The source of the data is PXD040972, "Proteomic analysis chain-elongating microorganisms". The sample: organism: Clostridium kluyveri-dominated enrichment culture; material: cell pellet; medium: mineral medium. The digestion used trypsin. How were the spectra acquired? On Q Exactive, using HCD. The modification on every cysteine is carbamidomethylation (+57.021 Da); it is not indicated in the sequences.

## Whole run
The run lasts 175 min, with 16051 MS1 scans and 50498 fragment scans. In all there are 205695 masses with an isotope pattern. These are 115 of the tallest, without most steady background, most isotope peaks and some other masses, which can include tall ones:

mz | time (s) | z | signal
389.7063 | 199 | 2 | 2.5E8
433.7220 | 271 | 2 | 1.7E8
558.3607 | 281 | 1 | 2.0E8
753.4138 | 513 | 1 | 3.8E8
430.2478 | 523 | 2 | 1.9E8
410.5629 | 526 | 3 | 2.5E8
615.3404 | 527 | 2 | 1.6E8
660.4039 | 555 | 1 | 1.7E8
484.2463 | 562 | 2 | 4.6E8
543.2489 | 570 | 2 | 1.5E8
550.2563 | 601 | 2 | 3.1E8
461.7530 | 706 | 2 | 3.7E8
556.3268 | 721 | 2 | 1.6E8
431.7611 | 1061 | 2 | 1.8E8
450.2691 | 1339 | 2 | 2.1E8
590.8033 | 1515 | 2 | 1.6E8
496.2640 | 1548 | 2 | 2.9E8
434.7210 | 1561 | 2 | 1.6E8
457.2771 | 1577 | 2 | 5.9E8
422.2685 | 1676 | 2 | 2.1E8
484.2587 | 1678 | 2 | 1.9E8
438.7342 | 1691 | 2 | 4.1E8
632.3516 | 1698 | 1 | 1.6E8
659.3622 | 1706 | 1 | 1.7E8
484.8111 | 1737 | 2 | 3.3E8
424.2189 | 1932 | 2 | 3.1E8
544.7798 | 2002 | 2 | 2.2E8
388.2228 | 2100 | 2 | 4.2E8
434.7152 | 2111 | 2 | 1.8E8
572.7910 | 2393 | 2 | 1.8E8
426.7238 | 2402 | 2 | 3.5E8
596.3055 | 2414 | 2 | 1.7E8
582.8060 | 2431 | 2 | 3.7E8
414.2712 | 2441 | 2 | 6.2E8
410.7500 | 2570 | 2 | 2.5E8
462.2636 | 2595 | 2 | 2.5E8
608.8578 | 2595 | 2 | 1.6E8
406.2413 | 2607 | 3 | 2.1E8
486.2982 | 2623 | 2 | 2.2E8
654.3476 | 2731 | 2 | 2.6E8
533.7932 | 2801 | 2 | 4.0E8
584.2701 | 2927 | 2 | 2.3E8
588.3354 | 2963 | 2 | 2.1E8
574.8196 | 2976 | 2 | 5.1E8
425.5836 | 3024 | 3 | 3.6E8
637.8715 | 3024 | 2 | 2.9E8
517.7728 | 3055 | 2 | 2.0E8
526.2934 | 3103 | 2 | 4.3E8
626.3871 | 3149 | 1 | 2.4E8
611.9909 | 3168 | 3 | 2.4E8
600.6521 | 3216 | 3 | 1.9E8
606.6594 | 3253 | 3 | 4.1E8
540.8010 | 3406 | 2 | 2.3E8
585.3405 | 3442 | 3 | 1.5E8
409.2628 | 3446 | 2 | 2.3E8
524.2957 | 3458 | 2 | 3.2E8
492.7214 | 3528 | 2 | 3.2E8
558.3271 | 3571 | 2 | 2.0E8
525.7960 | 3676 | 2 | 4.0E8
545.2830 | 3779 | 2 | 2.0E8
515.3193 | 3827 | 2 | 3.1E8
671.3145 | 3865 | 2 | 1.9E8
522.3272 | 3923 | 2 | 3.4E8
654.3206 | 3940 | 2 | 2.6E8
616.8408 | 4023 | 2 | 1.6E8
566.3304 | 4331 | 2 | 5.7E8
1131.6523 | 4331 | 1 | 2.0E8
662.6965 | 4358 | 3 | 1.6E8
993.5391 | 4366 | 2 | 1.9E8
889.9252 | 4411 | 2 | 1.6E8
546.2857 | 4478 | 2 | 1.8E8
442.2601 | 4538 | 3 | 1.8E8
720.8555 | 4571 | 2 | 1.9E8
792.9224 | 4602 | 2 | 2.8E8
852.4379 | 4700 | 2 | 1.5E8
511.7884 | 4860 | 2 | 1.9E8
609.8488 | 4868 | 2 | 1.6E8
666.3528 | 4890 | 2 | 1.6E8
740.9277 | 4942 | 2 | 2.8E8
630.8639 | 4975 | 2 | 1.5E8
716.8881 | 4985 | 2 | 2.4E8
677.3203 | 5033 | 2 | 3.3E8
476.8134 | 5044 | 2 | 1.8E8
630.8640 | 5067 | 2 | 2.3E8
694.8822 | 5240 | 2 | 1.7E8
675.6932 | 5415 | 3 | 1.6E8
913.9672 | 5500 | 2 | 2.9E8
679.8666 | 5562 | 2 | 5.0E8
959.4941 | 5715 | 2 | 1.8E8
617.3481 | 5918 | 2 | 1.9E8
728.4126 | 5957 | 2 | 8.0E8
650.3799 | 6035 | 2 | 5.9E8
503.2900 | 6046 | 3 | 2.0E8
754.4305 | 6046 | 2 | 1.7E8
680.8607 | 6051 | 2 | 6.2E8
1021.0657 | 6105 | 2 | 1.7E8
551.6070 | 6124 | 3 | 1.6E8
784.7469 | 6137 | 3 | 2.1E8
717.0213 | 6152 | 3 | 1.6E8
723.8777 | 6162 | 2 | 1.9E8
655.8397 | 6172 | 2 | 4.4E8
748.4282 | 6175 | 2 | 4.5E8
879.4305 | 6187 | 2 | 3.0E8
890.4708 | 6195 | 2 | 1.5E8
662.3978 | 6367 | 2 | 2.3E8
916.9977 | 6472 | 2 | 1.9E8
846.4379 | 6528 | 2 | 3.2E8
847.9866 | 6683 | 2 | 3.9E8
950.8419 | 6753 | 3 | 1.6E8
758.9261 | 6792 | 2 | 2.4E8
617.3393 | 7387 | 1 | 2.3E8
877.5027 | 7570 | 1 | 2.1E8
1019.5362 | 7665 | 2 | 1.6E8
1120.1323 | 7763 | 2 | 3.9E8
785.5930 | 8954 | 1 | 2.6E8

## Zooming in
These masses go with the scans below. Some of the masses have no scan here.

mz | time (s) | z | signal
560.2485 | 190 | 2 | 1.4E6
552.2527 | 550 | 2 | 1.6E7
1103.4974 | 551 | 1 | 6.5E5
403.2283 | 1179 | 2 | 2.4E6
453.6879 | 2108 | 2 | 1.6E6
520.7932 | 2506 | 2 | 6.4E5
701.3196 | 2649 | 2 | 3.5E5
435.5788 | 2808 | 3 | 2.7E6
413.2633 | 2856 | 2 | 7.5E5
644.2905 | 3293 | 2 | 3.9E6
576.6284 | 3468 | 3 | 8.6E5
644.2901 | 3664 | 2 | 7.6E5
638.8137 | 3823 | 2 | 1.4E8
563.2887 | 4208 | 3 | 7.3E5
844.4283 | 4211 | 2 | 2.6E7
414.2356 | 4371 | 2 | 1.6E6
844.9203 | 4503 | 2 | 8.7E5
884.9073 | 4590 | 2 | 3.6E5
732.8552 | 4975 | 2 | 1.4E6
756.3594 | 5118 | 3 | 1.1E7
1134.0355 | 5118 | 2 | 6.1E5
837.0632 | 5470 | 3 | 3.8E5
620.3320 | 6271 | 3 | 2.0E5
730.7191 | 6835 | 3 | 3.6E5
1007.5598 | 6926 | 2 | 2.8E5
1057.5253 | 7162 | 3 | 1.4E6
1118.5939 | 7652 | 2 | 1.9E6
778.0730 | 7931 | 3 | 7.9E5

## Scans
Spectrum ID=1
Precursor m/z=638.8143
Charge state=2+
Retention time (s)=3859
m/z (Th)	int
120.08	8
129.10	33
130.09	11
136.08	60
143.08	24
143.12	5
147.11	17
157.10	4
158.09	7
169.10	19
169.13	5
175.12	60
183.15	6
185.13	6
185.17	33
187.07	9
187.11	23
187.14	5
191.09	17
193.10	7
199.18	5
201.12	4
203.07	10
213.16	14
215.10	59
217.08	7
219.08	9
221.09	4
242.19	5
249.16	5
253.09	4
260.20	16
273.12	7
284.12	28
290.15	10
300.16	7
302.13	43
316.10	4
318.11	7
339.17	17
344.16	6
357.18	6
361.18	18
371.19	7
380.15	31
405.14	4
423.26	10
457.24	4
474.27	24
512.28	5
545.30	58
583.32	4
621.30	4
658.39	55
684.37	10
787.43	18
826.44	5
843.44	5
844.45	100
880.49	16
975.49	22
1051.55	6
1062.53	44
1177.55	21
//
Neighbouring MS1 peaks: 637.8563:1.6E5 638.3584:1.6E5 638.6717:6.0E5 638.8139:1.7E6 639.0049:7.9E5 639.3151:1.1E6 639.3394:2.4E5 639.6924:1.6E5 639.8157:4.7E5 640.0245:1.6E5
Peak assignments:
- y1 +R, 175.12
- y2 +D, 290.15
- y3 +A, 361.18
- y4 +L, 474.27
- y5 +A, 545.30
- y6 +I, 658.39
- y7 +E, 787.43
- y8 +G, 844.45
- y9 +M, 975.49
- y10 +S, 1062.53
- y11 +D, 1177.55
- b2 +VD, 215.10
- b3 +S, 302.13
- y1-17, 158.09
- y2-17, 273.12
- y3-17, 344.16
- y4-17, 457.24
- y8-18, 826.44
- b3-18, 284.12
- a2, 187.11
- int IA, 185.13
- int GE, 187.07
- int SM-28, 191.09
- int DS, 203.07
- int SM, 219.08
- int GEI, 300.16
- int MGE, 318.11
- int GEIA, 371.19
- int SMGE, 405.14
Suggested sequence: VDSMGEIALADR
Est. probability: 75%

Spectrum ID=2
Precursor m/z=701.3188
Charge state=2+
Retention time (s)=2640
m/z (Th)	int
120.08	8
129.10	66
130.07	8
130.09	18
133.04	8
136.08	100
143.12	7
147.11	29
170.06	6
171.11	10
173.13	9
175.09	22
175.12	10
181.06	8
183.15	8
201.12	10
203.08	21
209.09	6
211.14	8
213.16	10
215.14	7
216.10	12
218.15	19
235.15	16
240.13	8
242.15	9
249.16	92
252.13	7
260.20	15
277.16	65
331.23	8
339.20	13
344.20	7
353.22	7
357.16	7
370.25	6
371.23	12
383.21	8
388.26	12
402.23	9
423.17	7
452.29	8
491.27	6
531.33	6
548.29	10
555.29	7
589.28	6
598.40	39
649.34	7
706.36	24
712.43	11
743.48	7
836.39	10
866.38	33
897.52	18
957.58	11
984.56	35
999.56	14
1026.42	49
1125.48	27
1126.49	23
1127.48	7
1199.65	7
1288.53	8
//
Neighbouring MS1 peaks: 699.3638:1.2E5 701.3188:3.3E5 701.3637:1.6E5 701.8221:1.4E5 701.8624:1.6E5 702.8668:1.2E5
Peak assignments:
- y1 +K, 147.11
- y2 +A, 218.15
- y3 +I, 331.23
- y4 +C, 491.27
- y5 +G, 548.29
- y6 +T, 649.34
- y7 +G, 706.36
- y8 +C, 866.38
- y9 +C, 1026.42
- y10 +V, 1125.48
- y11 +Y, 1288.53
- b2 +IY, 277.16
- y1-18, 129.10
- y1-17, 130.09
- y2-17, 201.12
- a2, 249.16
- int GTG, 216.10
- int YVC, 423.17
- imm. C(cam), 133.04
- imm. Y, 136.08
Suggested sequence: IYVCCGTGCIAK
Est. probability: 99%

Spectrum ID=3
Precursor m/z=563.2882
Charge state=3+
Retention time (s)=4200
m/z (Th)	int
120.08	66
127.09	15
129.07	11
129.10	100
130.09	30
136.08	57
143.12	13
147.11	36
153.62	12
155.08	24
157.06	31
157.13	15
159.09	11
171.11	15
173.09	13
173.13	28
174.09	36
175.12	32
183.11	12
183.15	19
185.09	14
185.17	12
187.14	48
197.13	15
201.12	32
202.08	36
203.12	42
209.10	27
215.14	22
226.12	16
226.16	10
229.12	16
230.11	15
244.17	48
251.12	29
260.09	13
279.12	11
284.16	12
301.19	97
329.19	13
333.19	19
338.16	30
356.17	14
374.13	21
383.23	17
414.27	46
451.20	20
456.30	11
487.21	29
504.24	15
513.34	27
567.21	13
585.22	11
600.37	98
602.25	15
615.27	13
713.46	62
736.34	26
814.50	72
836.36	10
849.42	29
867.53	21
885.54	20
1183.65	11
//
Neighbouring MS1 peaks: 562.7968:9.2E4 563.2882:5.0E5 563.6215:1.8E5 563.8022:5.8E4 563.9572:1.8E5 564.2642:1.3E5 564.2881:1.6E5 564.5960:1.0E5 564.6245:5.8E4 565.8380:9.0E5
Peak assignments:
- y1 +K, 147.11
- y2 +P, 244.17
- y3 +G, 301.19
- y4 +I, 414.27
- y5 +V, 513.34
- y6 +S, 600.37
- y7 +L, 713.46
- y8 +T, 814.50
- y9 +A, 885.54
- b2 +NS, 202.08
- b4 +GD, 374.13
- b5 +L, 487.21
- b6 +D, 602.25
- y1-18, 129.10
- y1-17, 130.09
- y2-18, 226.16
- y3-17, 284.16
- y9-18, 867.53
- b6-17, 585.22
- a2, 174.09
- int GP-28, 127.09
- int IG-28, 143.12
- int GP, 155.08
- int IG, 171.11
- int AT, 173.09
- int LS-28, 173.13
- int LS-18, 183.11
- int TL-28, 187.14
- int TL-18, 197.13
- int LS, 201.12
- int TL, 215.14
- int DL, 229.12
- int SGD, 260.09
Suggested sequence: NSGDLDNSATLSVIGPK
Est. probability: 99%

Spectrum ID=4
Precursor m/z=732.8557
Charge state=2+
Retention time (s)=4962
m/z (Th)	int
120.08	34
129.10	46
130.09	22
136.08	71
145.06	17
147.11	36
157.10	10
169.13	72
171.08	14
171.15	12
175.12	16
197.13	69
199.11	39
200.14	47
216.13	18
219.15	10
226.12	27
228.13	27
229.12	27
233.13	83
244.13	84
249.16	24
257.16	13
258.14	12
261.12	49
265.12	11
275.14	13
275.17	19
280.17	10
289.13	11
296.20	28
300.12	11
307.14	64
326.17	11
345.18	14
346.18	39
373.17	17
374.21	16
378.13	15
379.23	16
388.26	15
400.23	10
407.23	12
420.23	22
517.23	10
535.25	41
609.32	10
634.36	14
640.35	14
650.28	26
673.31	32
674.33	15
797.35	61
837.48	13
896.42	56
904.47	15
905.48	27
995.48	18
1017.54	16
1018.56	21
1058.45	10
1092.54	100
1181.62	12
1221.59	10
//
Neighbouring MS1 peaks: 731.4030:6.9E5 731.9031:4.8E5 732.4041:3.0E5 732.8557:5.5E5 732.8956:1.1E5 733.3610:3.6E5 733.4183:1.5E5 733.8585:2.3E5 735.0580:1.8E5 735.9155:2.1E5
Peak assignments:
- y1 +K, 147.11
- y2 +C, 307.14
- y3 +I, 420.23
- y4 +D, 535.25
- y5 +D, 650.28
- y6 +F, 797.35
- y7 +V, 896.42
- y8 +V, 995.48
- y9 +P, 1092.54
- y10 +E, 1221.59
- b2 +SG, 145.06
- b3 +V, 244.13
- b4 +E, 373.17
- y1-18, 129.10
- y1-17, 130.09
- y2-18, 289.13
- b3-18, 226.12
- a3, 216.13
- a4, 345.18
- int PVV, 296.20
- int VEP, 326.17
- int FDD, 378.13
- imm. F, 120.08
Suggested sequence: SGVEPVVFDDICK
Est. probability: 99%

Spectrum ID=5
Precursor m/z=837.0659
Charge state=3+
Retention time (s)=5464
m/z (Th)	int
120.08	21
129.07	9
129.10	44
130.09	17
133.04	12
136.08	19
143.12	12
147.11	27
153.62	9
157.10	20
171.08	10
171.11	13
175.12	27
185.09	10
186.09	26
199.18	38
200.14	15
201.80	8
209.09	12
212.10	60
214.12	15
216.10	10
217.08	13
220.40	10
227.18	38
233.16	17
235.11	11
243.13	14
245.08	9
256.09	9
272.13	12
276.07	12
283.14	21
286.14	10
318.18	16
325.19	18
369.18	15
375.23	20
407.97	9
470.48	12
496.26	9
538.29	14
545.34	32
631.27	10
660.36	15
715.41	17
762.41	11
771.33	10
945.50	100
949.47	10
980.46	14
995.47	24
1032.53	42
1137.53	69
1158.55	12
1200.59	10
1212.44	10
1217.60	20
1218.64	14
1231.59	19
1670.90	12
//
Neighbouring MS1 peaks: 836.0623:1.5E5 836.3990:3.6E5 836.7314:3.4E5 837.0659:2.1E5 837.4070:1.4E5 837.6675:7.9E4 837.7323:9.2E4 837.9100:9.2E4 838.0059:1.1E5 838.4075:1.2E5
Peak assignments:
- y1 +R, 175.12
- y3 +SL, 375.23
- y5 +AV, 545.34
- y6 +D, 660.36
- y9 +PST, 945.50
- y10 +S, 1032.53
- y12 +GQ, 1217.60
- b2 +IL, 227.18
- y12-17, 1200.59
- a2, 199.18
- int SPS, 272.13
- int PST, 286.14
- imm. C(cam), 133.04
Suggested sequence: ILESACGPCIGMGQSPSTDAVSLR as its M+3 isotope
Est. probability: 90%

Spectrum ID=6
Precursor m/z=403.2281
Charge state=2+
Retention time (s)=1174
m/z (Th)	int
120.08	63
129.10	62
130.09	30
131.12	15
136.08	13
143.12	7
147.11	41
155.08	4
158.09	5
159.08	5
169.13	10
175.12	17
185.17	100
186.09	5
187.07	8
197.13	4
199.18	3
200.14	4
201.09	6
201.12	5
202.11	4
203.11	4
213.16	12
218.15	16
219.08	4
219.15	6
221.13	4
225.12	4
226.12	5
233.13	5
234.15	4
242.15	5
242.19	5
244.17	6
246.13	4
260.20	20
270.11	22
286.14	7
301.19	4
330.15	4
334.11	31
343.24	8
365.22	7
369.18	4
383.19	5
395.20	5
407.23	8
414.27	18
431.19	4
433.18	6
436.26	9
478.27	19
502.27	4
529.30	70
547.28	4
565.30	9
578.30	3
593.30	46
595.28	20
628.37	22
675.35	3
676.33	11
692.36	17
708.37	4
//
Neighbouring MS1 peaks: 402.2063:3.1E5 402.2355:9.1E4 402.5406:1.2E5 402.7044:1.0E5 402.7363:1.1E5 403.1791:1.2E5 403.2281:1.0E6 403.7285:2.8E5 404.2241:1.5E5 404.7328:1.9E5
Peak assignments:
- y1 +K, 147.11
- y2 +I, 260.20
- y3 +M[Oxidation], 407.23
- y4 +A, 478.27
- y5 +D, 593.30
- y6 +V, 692.36
- b2 +LV, 213.16
- y1-18, 129.10
- y1-17, 130.09
- y2-18, 242.19
- y3-64, 343.24
- y4-64, 414.27
- y5-64, 529.30
- y6-64, 628.37
- a2, 185.17
- int VDA, 286.14
- int DAM[Oxidation], 334.11
- int VDAM[Oxidation], 433.18
Suggested sequence: LVDAM[Oxidation]IK
Est. probability: 50%
Not ruled out: IVDAM[Oxidation]IK (prob. 50%)
The I/L forms fit the peaks equally well.

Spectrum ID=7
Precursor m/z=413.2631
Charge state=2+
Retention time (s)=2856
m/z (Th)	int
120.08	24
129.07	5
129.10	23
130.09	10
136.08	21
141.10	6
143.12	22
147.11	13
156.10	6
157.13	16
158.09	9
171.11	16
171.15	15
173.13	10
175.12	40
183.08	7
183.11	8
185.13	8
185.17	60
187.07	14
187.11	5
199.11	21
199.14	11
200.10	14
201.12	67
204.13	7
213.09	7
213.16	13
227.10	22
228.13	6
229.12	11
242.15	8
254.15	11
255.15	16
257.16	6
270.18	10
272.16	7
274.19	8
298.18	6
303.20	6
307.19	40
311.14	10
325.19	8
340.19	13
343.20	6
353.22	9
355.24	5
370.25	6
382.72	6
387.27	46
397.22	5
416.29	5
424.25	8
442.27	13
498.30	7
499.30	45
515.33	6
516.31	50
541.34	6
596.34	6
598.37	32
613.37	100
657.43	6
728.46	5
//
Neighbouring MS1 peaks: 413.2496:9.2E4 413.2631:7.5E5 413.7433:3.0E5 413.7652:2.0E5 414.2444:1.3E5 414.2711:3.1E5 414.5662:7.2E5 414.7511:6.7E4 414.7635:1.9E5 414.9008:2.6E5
Peak assignments:
- y1 +R, 175.12
- y2 +V, 274.19
- y3 +L, 387.27
- y4 +E, 516.31
- y5 +P, 613.37
- y5(2+), 307.19
- b2 +VL, 213.16
- y1-17, 158.09
- y2-17, 257.16
- y3-17, 370.25
- y4-18, 498.30
- y5-17, 596.34
- a2, 185.17
- int LPE, 340.19
Suggested sequence: VLPELVR
Est. probability: 85%

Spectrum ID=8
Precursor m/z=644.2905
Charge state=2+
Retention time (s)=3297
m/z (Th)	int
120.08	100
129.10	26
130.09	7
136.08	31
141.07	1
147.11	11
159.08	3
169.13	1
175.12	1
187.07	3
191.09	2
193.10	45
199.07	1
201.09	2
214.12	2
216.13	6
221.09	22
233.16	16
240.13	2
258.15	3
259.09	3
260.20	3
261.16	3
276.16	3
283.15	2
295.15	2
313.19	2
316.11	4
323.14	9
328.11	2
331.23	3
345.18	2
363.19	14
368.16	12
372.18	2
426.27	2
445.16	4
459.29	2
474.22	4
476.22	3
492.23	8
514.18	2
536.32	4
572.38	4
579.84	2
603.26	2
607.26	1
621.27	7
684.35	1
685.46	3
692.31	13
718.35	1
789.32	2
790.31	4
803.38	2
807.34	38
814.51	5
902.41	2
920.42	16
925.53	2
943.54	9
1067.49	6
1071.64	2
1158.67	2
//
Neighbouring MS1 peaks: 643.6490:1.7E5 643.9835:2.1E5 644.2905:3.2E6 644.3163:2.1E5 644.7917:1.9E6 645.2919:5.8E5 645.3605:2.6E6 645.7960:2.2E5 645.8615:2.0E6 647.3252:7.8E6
Peak assignments:
- y1 +K, 147.11
- y2 +E, 276.16
- y3 +S, 363.19
- y4 +E, 492.23
- y5 +E, 621.27
- y6 +A, 692.31
- y7 +N[Deamidated], 807.34
- y8 +L, 920.42
- y9 +F, 1067.49
- b2 +GY, 221.09
- b3 +F, 368.16
- y1-18, 129.10
- y1-17, 130.09
- y2-18, 258.15
- y3-18, 345.18
- y4-18, 474.22
- y5-18, 603.26
- y7-18, 789.32
- y7-17, 790.31
- y8-18, 902.41
- y10-17(2+), 607.26
- a2, 193.10
- int N[Deamidated]A-28, 159.08
- int N[Deamidated]A, 187.07
- int AE, 201.09
- int FL-28, 233.16
- int EE, 259.09
- int FL, 261.16
- int N[Deamidated]AE, 316.11
- int N[Deamidated]AEE, 445.16
- imm. F, 120.08
- imm. Y, 136.08
Suggested sequence: GYFLN[Deamidated]AEESEK
Est. probability: 99%

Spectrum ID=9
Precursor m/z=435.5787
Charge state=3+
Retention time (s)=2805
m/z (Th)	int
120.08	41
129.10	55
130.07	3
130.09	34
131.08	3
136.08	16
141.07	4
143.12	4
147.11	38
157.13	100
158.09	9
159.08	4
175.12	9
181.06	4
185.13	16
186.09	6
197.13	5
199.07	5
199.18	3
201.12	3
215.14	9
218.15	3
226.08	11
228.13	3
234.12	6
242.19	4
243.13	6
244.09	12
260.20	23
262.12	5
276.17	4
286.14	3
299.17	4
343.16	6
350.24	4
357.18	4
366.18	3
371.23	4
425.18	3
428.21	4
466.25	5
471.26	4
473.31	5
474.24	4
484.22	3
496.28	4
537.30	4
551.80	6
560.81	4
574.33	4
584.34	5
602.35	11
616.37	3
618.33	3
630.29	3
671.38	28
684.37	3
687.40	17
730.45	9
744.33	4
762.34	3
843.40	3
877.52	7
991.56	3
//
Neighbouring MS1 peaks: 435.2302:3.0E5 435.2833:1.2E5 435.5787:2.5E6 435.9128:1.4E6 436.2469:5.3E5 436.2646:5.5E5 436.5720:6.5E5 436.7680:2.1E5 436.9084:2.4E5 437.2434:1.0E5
Peak assignments:
- y1 +K, 147.11
- y2 +L, 260.20
- y4 +NV, 473.31
- y5 +E, 602.35
- y6 +K, 730.45
- y7 +F, 877.52
- y8 +N, 991.56
- y8(2+), 496.28
- y9(2+) +E, 560.81
- b2 +AI, 185.13
- b4 +EN, 428.21
- y1-18, 129.10
- y1-17, 130.09
- y2-18, 242.19
- y5-18, 584.34
- y9-18(2+), 551.80
- a2, 157.13
- int IE-28, 215.14
- int EN-18, 226.08
- int NF-28, 234.12
- int IE, 243.13
- int EN, 244.09
- int NF, 262.12
- int FK, 276.17
- int ENV, 343.16
- int IEN, 357.18
- int KENV, 471.26
- imm. F, 120.08
Suggested sequence: AIENFKENVLK
Est. probability: 99%

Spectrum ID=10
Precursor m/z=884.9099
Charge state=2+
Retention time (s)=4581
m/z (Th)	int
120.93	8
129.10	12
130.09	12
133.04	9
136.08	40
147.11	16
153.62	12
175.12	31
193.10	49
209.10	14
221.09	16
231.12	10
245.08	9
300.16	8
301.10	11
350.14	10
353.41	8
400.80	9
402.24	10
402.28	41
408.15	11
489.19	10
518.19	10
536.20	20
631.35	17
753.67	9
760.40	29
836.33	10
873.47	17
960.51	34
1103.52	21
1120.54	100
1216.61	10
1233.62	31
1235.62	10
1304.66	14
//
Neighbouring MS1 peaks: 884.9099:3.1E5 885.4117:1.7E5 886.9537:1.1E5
Peak assignments:
- y1 +R, 175.12
- y3 +KV, 402.28
- y5 +ND, 631.35
- y6 +E, 760.40
- y7 +I, 873.47
- y8 +S, 960.51
- y9 +C, 1120.54
- y10 +I, 1233.62
- y11 +A, 1304.66
- b2 +GY, 221.09
- b3 +E, 350.14
- b5 +DA, 536.20
- y9-17, 1103.52
- y10-17, 1216.61
- b5-18, 518.19
- a2, 193.10
- int ED, 245.08
- int DAI, 300.16
- imm. C(cam), 133.04
- imm. Y, 136.08
Suggested sequence: GYEDAICSIENDKVR
Est. probability: 99%

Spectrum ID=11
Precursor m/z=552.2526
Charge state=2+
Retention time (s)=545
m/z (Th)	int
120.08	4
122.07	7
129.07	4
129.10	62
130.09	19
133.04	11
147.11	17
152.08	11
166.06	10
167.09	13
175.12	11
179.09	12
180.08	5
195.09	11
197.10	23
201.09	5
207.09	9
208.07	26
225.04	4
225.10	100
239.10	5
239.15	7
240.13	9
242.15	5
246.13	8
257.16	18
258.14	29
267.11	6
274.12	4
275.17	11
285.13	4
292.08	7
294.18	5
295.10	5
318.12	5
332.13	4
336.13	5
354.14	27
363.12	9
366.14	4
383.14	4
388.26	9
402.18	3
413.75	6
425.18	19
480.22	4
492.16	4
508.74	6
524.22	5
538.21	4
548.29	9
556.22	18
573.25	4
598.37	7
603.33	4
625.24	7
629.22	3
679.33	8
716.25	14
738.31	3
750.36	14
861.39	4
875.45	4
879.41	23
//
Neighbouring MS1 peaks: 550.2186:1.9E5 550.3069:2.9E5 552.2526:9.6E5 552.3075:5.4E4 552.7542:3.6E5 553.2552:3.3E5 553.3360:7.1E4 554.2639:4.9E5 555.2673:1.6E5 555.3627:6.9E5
Peak assignments:
- y1 +K, 147.11
- y2 +Q, 275.17
- y3 +I, 388.26
- y4 +C, 548.29
- y5 +M, 679.33
- y6 +A, 750.36
- y7 +E, 879.41
- y8(2+) +H, 508.74
- b2 +SH, 225.10
- b3 +E, 354.14
- b4 +A, 425.18
- b5 +M, 556.22
- b6 +C, 716.25
- y1-18, 129.10
- y1-17, 130.09
- y2-18, 257.16
- y2-17, 258.14
- y7-18, 861.39
- b2-18, 207.09
- b3-18, 336.13
- b5-18, 538.21
- a2, 197.10
- int EA, 201.09
- int IQ, 242.15
- int CI-28, 246.13
- int HE, 267.11
- int CI, 274.12
- int MC, 292.08
- int EAM, 332.13
- int AMC, 363.12
- int CIQ, 402.18
- int EAMC, 492.16
- imm. C(cam), 133.04
Suggested sequence: SHEAMCIQK
Est. probability: 99%

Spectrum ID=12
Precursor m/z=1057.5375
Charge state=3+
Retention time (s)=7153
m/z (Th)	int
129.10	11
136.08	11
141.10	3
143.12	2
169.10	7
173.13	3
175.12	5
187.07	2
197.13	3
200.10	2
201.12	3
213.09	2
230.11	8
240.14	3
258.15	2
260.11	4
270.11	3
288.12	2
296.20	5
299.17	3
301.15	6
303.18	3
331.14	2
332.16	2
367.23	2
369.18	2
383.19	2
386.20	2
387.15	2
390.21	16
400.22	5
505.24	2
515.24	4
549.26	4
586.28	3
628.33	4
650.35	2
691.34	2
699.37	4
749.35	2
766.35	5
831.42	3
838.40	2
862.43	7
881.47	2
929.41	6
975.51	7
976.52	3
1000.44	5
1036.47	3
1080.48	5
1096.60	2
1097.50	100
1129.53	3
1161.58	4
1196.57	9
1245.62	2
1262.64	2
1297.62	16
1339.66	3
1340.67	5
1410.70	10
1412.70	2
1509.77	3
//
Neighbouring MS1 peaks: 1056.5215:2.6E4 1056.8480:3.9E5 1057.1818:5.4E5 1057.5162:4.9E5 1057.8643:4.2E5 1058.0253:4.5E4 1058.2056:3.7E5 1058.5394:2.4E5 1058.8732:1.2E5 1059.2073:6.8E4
Peak assignments:
- y1 +R, 175.12
- y2 +Q, 303.18
- y3 +S, 390.21
- y4 +D, 505.24
- y6 +FN, 766.35
- y7 +Y, 929.41
- y8 +A, 1000.44
- y9 +P, 1097.50
- y9(2+), 549.26
- y10 +V, 1196.57
- y11 +T, 1297.62
- y12 +I, 1410.70
- y13 +V, 1509.77
- b6, 628.33
- b7 +A, 699.37
- b8 +Y, 862.43
- b9 +L, 975.51
- b11 +GE, 1161.58
- b12 +T, 1262.64
- b16(2+), 831.42
- y9-17, 1080.48
- b3-17, 296.20
- int PA-28, 141.10
- int PA, 169.10
- int TV-28, 173.13
- int AD, 187.07
- int VP, 197.13
- int QA, 200.10
- int TV, 201.12
- int TQ, 230.11
- int GET-18, 270.11
- int GET, 288.12
- int QAV, 299.17
- int TQA, 301.15
- int PAY, 332.16
- int KADA, 386.20
- int ADAE, 387.15
- int VTQA, 400.22
- imm. Y, 136.08
Suggested sequence: IKADAEAYLGETVTQAVITVPAYFNDSQR
Est. probability: 99%

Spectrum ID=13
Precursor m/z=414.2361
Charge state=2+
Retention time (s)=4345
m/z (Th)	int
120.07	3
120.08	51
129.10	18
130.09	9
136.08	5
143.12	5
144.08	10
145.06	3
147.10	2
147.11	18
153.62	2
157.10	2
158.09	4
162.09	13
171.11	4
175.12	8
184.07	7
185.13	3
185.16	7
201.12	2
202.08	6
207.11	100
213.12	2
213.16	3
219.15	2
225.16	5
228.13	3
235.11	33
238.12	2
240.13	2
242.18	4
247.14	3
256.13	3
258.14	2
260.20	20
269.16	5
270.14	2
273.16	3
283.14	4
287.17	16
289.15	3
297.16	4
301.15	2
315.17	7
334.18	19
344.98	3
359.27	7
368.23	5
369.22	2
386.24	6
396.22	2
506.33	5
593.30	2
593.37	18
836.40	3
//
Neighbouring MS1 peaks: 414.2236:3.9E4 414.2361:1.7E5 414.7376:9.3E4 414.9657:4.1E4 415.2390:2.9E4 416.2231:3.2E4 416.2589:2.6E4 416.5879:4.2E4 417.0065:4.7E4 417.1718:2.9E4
Peak assignments:
- y1 +K, 147.11
- y2 +L, 260.20
- y3 +V, 359.27
- y4 +F, 506.33
- y5 +S, 593.37
- b2 +SF, 235.11
- y1-18, 129.10
- y1-17, 130.09
- y2-18, 242.18
- a2, 207.11
- int VL-28, 185.16
- int VL, 213.16
- int FV-28, 219.15
- int FV, 247.14
- int SFV, 334.18
- imm. F, 120.08
Suggested sequence: SFSFVLK
Est. probability: 85%

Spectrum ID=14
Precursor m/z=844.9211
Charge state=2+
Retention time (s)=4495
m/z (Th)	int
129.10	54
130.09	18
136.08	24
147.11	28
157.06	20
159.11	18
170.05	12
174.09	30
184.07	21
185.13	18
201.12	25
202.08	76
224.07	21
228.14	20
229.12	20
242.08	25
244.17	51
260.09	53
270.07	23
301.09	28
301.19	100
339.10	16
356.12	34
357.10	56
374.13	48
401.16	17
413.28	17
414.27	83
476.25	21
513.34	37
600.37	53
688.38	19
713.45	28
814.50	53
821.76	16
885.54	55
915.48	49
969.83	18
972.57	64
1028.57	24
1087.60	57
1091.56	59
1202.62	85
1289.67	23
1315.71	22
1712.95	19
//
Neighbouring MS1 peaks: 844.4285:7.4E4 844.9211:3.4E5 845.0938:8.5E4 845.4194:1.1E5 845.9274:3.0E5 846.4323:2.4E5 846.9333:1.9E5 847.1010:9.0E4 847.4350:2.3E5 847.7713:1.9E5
Compared with scan 3, the neutral mass is about 0.98 Da heavier. Shared peaks include that scan's y2, y3, y4, y5, y6, y7, y8 and y9.
Peak assignments:
- y1 +K, 147.11
- y2 +P, 244.17
- y3 +G, 301.19
- y4 +I, 414.27
- y5 +V, 513.34
- y6 +S, 600.37
- y7 +L, 713.45
- y8 +T, 814.50
- y9 +A, 885.54
- y10 +S, 972.57
- y11 +N[Deamidated], 1087.60
- y12 +D, 1202.62
- y13 +L, 1315.71
- b2 +NS, 202.08
- b4 +GD, 374.13
- y1-18, 129.10
- y1-17, 130.09
- b2-18, 184.07
- b3-17, 242.08
- b4-18, 356.12
- b4-17, 357.10
- a2, 174.09
- int LS, 201.12
- int DL, 229.12
- int SGD, 260.09
- int LSVI, 413.28
Suggested sequence: NSGDLDN[Deamidated]SATLSVIGPK
Est. probability: 99%

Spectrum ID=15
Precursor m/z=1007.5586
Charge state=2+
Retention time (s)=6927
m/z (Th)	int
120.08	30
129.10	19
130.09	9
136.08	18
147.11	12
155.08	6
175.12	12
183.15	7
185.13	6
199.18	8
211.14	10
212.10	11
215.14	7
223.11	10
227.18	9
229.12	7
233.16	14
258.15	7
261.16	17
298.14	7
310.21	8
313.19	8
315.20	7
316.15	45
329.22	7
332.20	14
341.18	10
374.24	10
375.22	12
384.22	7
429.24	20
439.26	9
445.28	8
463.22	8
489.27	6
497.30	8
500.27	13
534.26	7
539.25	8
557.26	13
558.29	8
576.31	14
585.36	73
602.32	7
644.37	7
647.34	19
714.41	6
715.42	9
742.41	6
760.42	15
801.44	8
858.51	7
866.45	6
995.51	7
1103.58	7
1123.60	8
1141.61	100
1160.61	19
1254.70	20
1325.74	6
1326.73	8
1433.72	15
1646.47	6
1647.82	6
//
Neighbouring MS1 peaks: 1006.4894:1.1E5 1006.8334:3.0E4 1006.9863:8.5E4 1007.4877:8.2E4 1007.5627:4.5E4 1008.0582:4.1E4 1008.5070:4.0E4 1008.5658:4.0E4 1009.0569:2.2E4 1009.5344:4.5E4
Peak assignments:
- y1 +K, 147.11
- y3 +VE, 375.22
- y5 +PI, 585.36
- y6 +E, 714.41
- y7 +S, 801.44
- y11, 1141.61
- y12 +L, 1254.70
- y13 +A, 1325.74
- b3 +SDL, 316.15
- b4 +I, 429.24
- b5 +F, 576.31
- b7 +LA, 760.42
- y1-18, 129.10
- y1-17, 130.09
- y2-18, 258.15
- y11-18, 1123.60
- b3-18, 298.14
- b5-18, 558.29
- b7-18, 742.41
- int LP-28, 183.15
- int LA, 185.13
- int LI-28, 199.18
- int LP, 211.14
- int LI, 227.18
- int DL, 229.12
- int IF-28, 233.16
- int IF, 261.16
- int PIV, 310.21
- int FLA, 332.20
- int PSGV, 341.18
- int LIF, 374.24
- int EPIV, 439.26
- int IFLA, 445.28
- int DLIF, 489.27
- int PSGVSE, 557.26
- imm. F, 120.08
Suggested sequence: SDLIFLALPSGVSEPIVEK
Est. probability: 99%

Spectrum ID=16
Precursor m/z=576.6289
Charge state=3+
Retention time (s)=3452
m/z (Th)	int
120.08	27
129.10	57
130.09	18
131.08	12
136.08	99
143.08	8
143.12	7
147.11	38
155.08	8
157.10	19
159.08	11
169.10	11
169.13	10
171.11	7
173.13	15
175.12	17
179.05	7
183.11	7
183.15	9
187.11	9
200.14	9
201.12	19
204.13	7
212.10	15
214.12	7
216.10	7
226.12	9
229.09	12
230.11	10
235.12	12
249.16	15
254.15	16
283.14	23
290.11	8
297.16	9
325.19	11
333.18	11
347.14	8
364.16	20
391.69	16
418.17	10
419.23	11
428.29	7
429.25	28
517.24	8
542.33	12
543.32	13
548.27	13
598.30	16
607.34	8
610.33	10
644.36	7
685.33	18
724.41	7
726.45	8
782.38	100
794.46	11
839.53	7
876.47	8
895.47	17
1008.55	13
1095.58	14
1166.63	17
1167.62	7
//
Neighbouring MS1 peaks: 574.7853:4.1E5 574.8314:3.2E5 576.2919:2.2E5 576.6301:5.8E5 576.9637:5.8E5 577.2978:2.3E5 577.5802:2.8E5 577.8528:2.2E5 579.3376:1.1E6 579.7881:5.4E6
Peak assignments:
- y1 +K, 147.11
- y4 +NSA, 419.23
- y5 +E, 548.27
- y6 +H, 685.33
- y7 +P, 782.38
- y7(2+), 391.69
- y8 +L, 895.47
- y9 +L, 1008.55
- y10 +S, 1095.58
- y11 +A, 1166.63
- b2 +VG, 157.10
- b3 +G, 214.12
- y1-17, 130.09
- y2-18, 200.14
- y2-17, 201.12
- y12-18(2+), 610.33
- a2, 129.10
- int AS-28, 131.08
- int AA, 143.08
- int AS, 159.08
- int AAS-18, 212.10
- int GGN, 229.09
- int AAS, 230.11
- int PH, 235.12
- int PHE, 364.16
- imm. Y, 136.08
Suggested sequence: VGGNYAASLLPHENSAK
Est. probability: 99%

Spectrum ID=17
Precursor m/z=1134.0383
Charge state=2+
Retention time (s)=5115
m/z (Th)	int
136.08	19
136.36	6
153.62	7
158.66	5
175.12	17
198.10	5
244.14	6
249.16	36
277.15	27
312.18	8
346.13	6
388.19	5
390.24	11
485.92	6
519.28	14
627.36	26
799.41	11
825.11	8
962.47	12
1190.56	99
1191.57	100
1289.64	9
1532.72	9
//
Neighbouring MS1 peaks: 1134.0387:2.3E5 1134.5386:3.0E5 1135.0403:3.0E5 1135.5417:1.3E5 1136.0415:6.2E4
Peak assignments:
- y1 +R, 175.12
- y2 +H, 312.18
- y5 +TTI, 627.36
- y7 +GD, 799.41
- y8 +Y, 962.47
- y10 +PM, 1190.56
- y11 +V, 1289.64
- y13 +EN, 1532.72
- b2 +YI, 277.15
- b3 +L, 390.24
- b4 +E, 519.28
- a2, 249.16
- int ESE, 346.13
- imm. Y, 136.08
- y10 iso1, 1191.57
Suggested sequence: YILESEENVPMYGDTTIHR
Est. probability: 99%

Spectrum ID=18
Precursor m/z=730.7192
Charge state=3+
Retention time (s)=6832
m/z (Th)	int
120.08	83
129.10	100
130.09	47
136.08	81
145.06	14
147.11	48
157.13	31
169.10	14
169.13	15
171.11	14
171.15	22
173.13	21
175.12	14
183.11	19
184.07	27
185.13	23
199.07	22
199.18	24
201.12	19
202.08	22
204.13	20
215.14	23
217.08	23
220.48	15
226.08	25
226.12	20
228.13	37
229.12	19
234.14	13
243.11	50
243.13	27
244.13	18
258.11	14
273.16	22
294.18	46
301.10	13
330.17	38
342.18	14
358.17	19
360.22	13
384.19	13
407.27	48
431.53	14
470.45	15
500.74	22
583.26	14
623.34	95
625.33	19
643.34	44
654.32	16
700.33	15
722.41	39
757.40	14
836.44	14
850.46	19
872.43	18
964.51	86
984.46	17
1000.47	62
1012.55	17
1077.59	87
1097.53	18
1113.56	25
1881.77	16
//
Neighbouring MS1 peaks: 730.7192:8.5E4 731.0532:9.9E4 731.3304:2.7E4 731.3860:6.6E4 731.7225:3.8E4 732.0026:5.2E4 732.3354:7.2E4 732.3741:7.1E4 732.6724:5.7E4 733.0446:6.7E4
Peak assignments:
- y1 +K, 147.11
- y2 +F, 294.18
- y3 +L, 407.27
- y3(2+), 204.13
- y5 +SE, 623.34
- y6 +V, 722.41
- y7 +Q, 850.46
- y8 +N, 964.51
- y9 +I, 1077.59
- b2 +GS, 145.06
- b3 +G, 202.08
- b7, 643.34
- b10 +NNE, 1000.47
- b10(2+), 500.74
- b11 +I, 1113.56
- y1-18, 129.10
- y1-17, 130.09
- b3-18, 184.07
- b7-18, 625.33
- int SE-18, 199.07
- int EI-28, 215.14
- int SE, 217.08
- int IN, 228.13
- int NQ, 243.11
- int EI, 243.13
- int DK, 244.13
- int SEL, 330.17
- int NQV, 342.18
- imm. F, 120.08
Suggested sequence: GSGVDKVNNEIINQVSELFK
Est. probability: 99%

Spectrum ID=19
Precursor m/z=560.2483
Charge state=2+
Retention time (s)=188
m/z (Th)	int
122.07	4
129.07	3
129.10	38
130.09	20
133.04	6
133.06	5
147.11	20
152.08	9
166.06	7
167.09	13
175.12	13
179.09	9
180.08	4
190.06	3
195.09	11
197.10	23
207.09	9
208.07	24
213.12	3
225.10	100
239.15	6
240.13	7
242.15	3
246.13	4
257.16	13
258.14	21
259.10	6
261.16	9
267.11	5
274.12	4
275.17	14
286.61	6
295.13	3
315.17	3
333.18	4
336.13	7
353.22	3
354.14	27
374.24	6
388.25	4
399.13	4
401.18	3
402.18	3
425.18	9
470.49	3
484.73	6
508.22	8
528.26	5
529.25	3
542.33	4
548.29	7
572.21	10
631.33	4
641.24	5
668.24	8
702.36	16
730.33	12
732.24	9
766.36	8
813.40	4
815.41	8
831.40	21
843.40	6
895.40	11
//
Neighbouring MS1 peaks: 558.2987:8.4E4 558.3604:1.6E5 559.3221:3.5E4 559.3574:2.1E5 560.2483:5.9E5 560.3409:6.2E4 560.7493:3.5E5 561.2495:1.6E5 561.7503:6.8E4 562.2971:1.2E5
Relative to scan 11, this peptide measures about 15.99 Da heavier. Shared peaks include scan 11's b2, b3, b4, y1, y2, y3 and y4. Moved by the same mass: that scan's b5 to 572.21, b6 to 732.24, y6 to 766.36, y7 to 895.40.
Peak assignments:
- y1 +K, 147.11
- y2 +Q, 275.17
- y3 +I, 388.25
- y4 +C, 548.29
- y6 +AM[Oxidation], 766.36
- y7 +E, 895.40
- b2 +SH, 225.10
- b3 +E, 354.14
- b4 +A, 425.18
- b5 +M[Oxidation], 572.21
- b5(2+), 286.61
- b6 +C, 732.24
- y1-18, 129.10
- y1-17, 130.09
- y2-18, 257.16
- y2-17, 258.14
- y5-64, 631.33
- y6-64, 702.36
- y7-64, 831.40
- y8-17(2+), 508.22
- b2-18, 207.09
- b3-18, 336.13
- b6-64, 668.24
- a2, 197.10
- int IQ, 242.15
- int CI-28, 246.13
- int HE, 267.11
- int CI, 274.12
- int CIQ, 402.18
- imm. C(cam), 133.04
Suggested sequence: SHEAM[Oxidation]CIQK
Est. probability: 99%

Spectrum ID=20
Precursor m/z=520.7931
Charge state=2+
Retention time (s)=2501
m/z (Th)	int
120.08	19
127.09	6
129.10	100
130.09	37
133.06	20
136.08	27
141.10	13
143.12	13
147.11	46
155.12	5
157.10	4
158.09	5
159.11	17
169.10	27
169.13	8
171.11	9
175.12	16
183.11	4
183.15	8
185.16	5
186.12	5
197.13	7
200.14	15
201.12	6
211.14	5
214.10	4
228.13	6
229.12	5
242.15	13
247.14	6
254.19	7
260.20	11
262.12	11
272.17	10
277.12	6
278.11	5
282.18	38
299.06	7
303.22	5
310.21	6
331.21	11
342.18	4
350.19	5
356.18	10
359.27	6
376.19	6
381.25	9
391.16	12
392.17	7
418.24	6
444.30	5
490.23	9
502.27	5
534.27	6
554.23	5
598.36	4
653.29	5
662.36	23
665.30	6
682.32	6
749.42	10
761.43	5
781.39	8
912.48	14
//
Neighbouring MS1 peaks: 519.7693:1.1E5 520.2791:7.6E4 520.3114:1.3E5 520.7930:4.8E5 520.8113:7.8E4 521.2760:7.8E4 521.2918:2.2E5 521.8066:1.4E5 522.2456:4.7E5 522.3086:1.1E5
Peak assignments:
- y1 +K, 147.11
- y2 +I, 260.20
- y3 +V, 359.27
- y6 +NFE, 749.42
- y7 +Y, 912.48
- b5, 682.32
- b6 +V, 781.39
- y1-18, 129.10
- y1-17, 130.09
- b5-17, 665.30
- int FEV, 376.19
- int NFE, 391.16
- int NFEV, 490.23
- int YNFE, 554.23
- imm. F, 120.08
- imm. Y, 136.08
Suggested sequence: KYNFEVIK
Est. probability: 99%

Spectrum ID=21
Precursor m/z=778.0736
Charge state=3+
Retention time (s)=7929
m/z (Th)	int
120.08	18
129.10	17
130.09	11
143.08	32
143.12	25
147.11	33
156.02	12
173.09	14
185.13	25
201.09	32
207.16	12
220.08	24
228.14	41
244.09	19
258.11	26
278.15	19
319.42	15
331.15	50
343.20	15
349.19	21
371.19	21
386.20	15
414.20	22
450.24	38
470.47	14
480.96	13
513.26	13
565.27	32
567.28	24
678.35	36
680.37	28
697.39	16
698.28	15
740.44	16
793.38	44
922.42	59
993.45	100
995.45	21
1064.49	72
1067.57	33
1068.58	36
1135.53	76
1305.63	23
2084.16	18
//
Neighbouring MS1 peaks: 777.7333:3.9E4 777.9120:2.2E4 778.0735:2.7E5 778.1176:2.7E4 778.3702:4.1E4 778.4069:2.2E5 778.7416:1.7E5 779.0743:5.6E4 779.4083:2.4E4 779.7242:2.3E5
Peak assignments: none
Suggested sequence: unidentified

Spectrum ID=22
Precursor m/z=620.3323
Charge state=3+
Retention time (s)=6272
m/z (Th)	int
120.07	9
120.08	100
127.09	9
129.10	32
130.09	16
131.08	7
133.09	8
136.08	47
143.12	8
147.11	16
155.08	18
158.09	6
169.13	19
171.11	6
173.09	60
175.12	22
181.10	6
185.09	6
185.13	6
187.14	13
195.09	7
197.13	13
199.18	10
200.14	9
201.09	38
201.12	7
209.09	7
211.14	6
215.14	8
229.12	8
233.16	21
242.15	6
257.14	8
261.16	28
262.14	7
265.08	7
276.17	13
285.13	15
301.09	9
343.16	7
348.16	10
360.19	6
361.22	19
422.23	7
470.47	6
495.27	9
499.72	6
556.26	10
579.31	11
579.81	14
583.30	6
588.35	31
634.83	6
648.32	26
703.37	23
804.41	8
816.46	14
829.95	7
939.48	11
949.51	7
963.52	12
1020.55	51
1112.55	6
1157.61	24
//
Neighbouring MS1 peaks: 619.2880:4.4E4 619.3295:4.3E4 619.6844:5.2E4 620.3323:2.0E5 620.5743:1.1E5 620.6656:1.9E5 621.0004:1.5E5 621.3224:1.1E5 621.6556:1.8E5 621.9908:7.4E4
Peak assignments:
- y1 +R, 175.12
- y3 +VS, 361.22
- y5 +NI, 588.35
- y6 +D, 703.37
- y7 +I, 816.46
- y8 +F, 963.52
- y9 +G, 1020.55
- y10 +H, 1157.61
- y10(2+), 579.31
- y14(2+), 829.95
- b2 +AE, 201.09
- b3 +F, 348.16
- y1-17, 158.09
- y11-17(2+), 634.83
- a2, 173.09
- int HG, 195.09
- int ID-28, 201.12
- int ID, 229.12
- int FL-28, 233.16
- int LQ, 242.15
- int FL, 261.16
- int IDN, 343.16
- imm. F, 120.08
- y10(2+) iso1, 579.81
Suggested sequence: AEFLLQHGFIDNIVSR
Est. probability: 99%

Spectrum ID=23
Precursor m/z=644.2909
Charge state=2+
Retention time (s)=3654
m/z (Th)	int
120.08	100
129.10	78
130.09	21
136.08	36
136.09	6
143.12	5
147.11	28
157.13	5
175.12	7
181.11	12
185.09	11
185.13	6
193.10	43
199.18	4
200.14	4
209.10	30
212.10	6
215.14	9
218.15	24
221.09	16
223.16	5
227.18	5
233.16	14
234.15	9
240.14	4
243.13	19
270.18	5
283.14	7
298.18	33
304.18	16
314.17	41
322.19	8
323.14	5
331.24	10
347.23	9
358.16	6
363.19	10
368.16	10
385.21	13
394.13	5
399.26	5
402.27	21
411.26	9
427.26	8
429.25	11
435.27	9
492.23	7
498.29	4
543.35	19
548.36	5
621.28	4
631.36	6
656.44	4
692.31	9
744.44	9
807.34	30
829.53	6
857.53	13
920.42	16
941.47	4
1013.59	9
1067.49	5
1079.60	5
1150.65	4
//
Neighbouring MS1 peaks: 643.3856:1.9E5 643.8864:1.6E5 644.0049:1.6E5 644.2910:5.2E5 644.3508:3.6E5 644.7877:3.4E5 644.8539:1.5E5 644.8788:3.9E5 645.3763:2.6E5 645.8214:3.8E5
Same precursor as scan 8, but 6 min later. Recurring here: scan 8's y1, y3, y4, y5, y6, y7, y8 and y9.
Peak assignments:
- y1 +K, 147.11
- y3 +SE, 363.19
- y4 +E, 492.23
- y5 +E, 621.28
- y6 +A, 692.31
- y7 +N[Deamidated], 807.34
- y8 +L, 920.42
- y9 +F, 1067.49
- b2 +GY, 221.09
- b3 +F, 368.16
- y1-18, 129.10
- y1-17, 130.09
- a2, 193.10
- imm. F, 120.08
- imm. Y, 136.08
Suggested sequence: GYFLN[Deamidated]AEESEK
Est. probability: 99%

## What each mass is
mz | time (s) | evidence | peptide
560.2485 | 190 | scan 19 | SHEAM[Oxidation]CIQK
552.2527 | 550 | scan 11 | SHEAMCIQK
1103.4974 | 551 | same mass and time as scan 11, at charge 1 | SHEAMCIQK
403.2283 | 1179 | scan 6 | LVDAM[Oxidation]IK (I or L uncertain)
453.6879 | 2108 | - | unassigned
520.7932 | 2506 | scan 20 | KYNFEVIK
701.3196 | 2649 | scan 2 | IYVCCGTGCIAK
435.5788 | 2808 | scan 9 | AIENFKENVLK
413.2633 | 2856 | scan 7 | VLPELVR
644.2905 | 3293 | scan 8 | GYFLN[Deamidated]AEESEK
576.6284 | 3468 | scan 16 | VGGNYAASLLPHENSAK
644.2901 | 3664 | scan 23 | GYFLN[Deamidated]AEESEK
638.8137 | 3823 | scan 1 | VDSMGEIALADR (uncertain)
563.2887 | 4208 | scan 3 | NSGDLDNSATLSVIGPK
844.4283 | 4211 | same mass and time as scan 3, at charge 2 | NSGDLDNSATLSVIGPK
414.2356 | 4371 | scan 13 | SFSFVLK
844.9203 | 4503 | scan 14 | NSGDLDN[Deamidated]SATLSVIGPK
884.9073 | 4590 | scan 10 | GYEDAICSIENDKVR
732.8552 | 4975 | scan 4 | SGVEPVVFDDICK
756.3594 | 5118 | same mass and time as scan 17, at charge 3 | YILESEENVPMYGDTTIHR
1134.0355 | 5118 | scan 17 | YILESEENVPMYGDTTIHR
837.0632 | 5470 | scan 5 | ILESACGPCIGMGQSPSTDAVSLR as its M+3 isotope
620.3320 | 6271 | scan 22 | AEFLLQHGFIDNIVSR
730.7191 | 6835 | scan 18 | GSGVDKVNNEIINQVSELFK
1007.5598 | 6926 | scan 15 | SDLIFLALPSGVSEPIVEK
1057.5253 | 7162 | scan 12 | IKADAEAYLGETVTQAVITVPAYFNDSQR
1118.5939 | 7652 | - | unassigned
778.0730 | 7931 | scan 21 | unassigned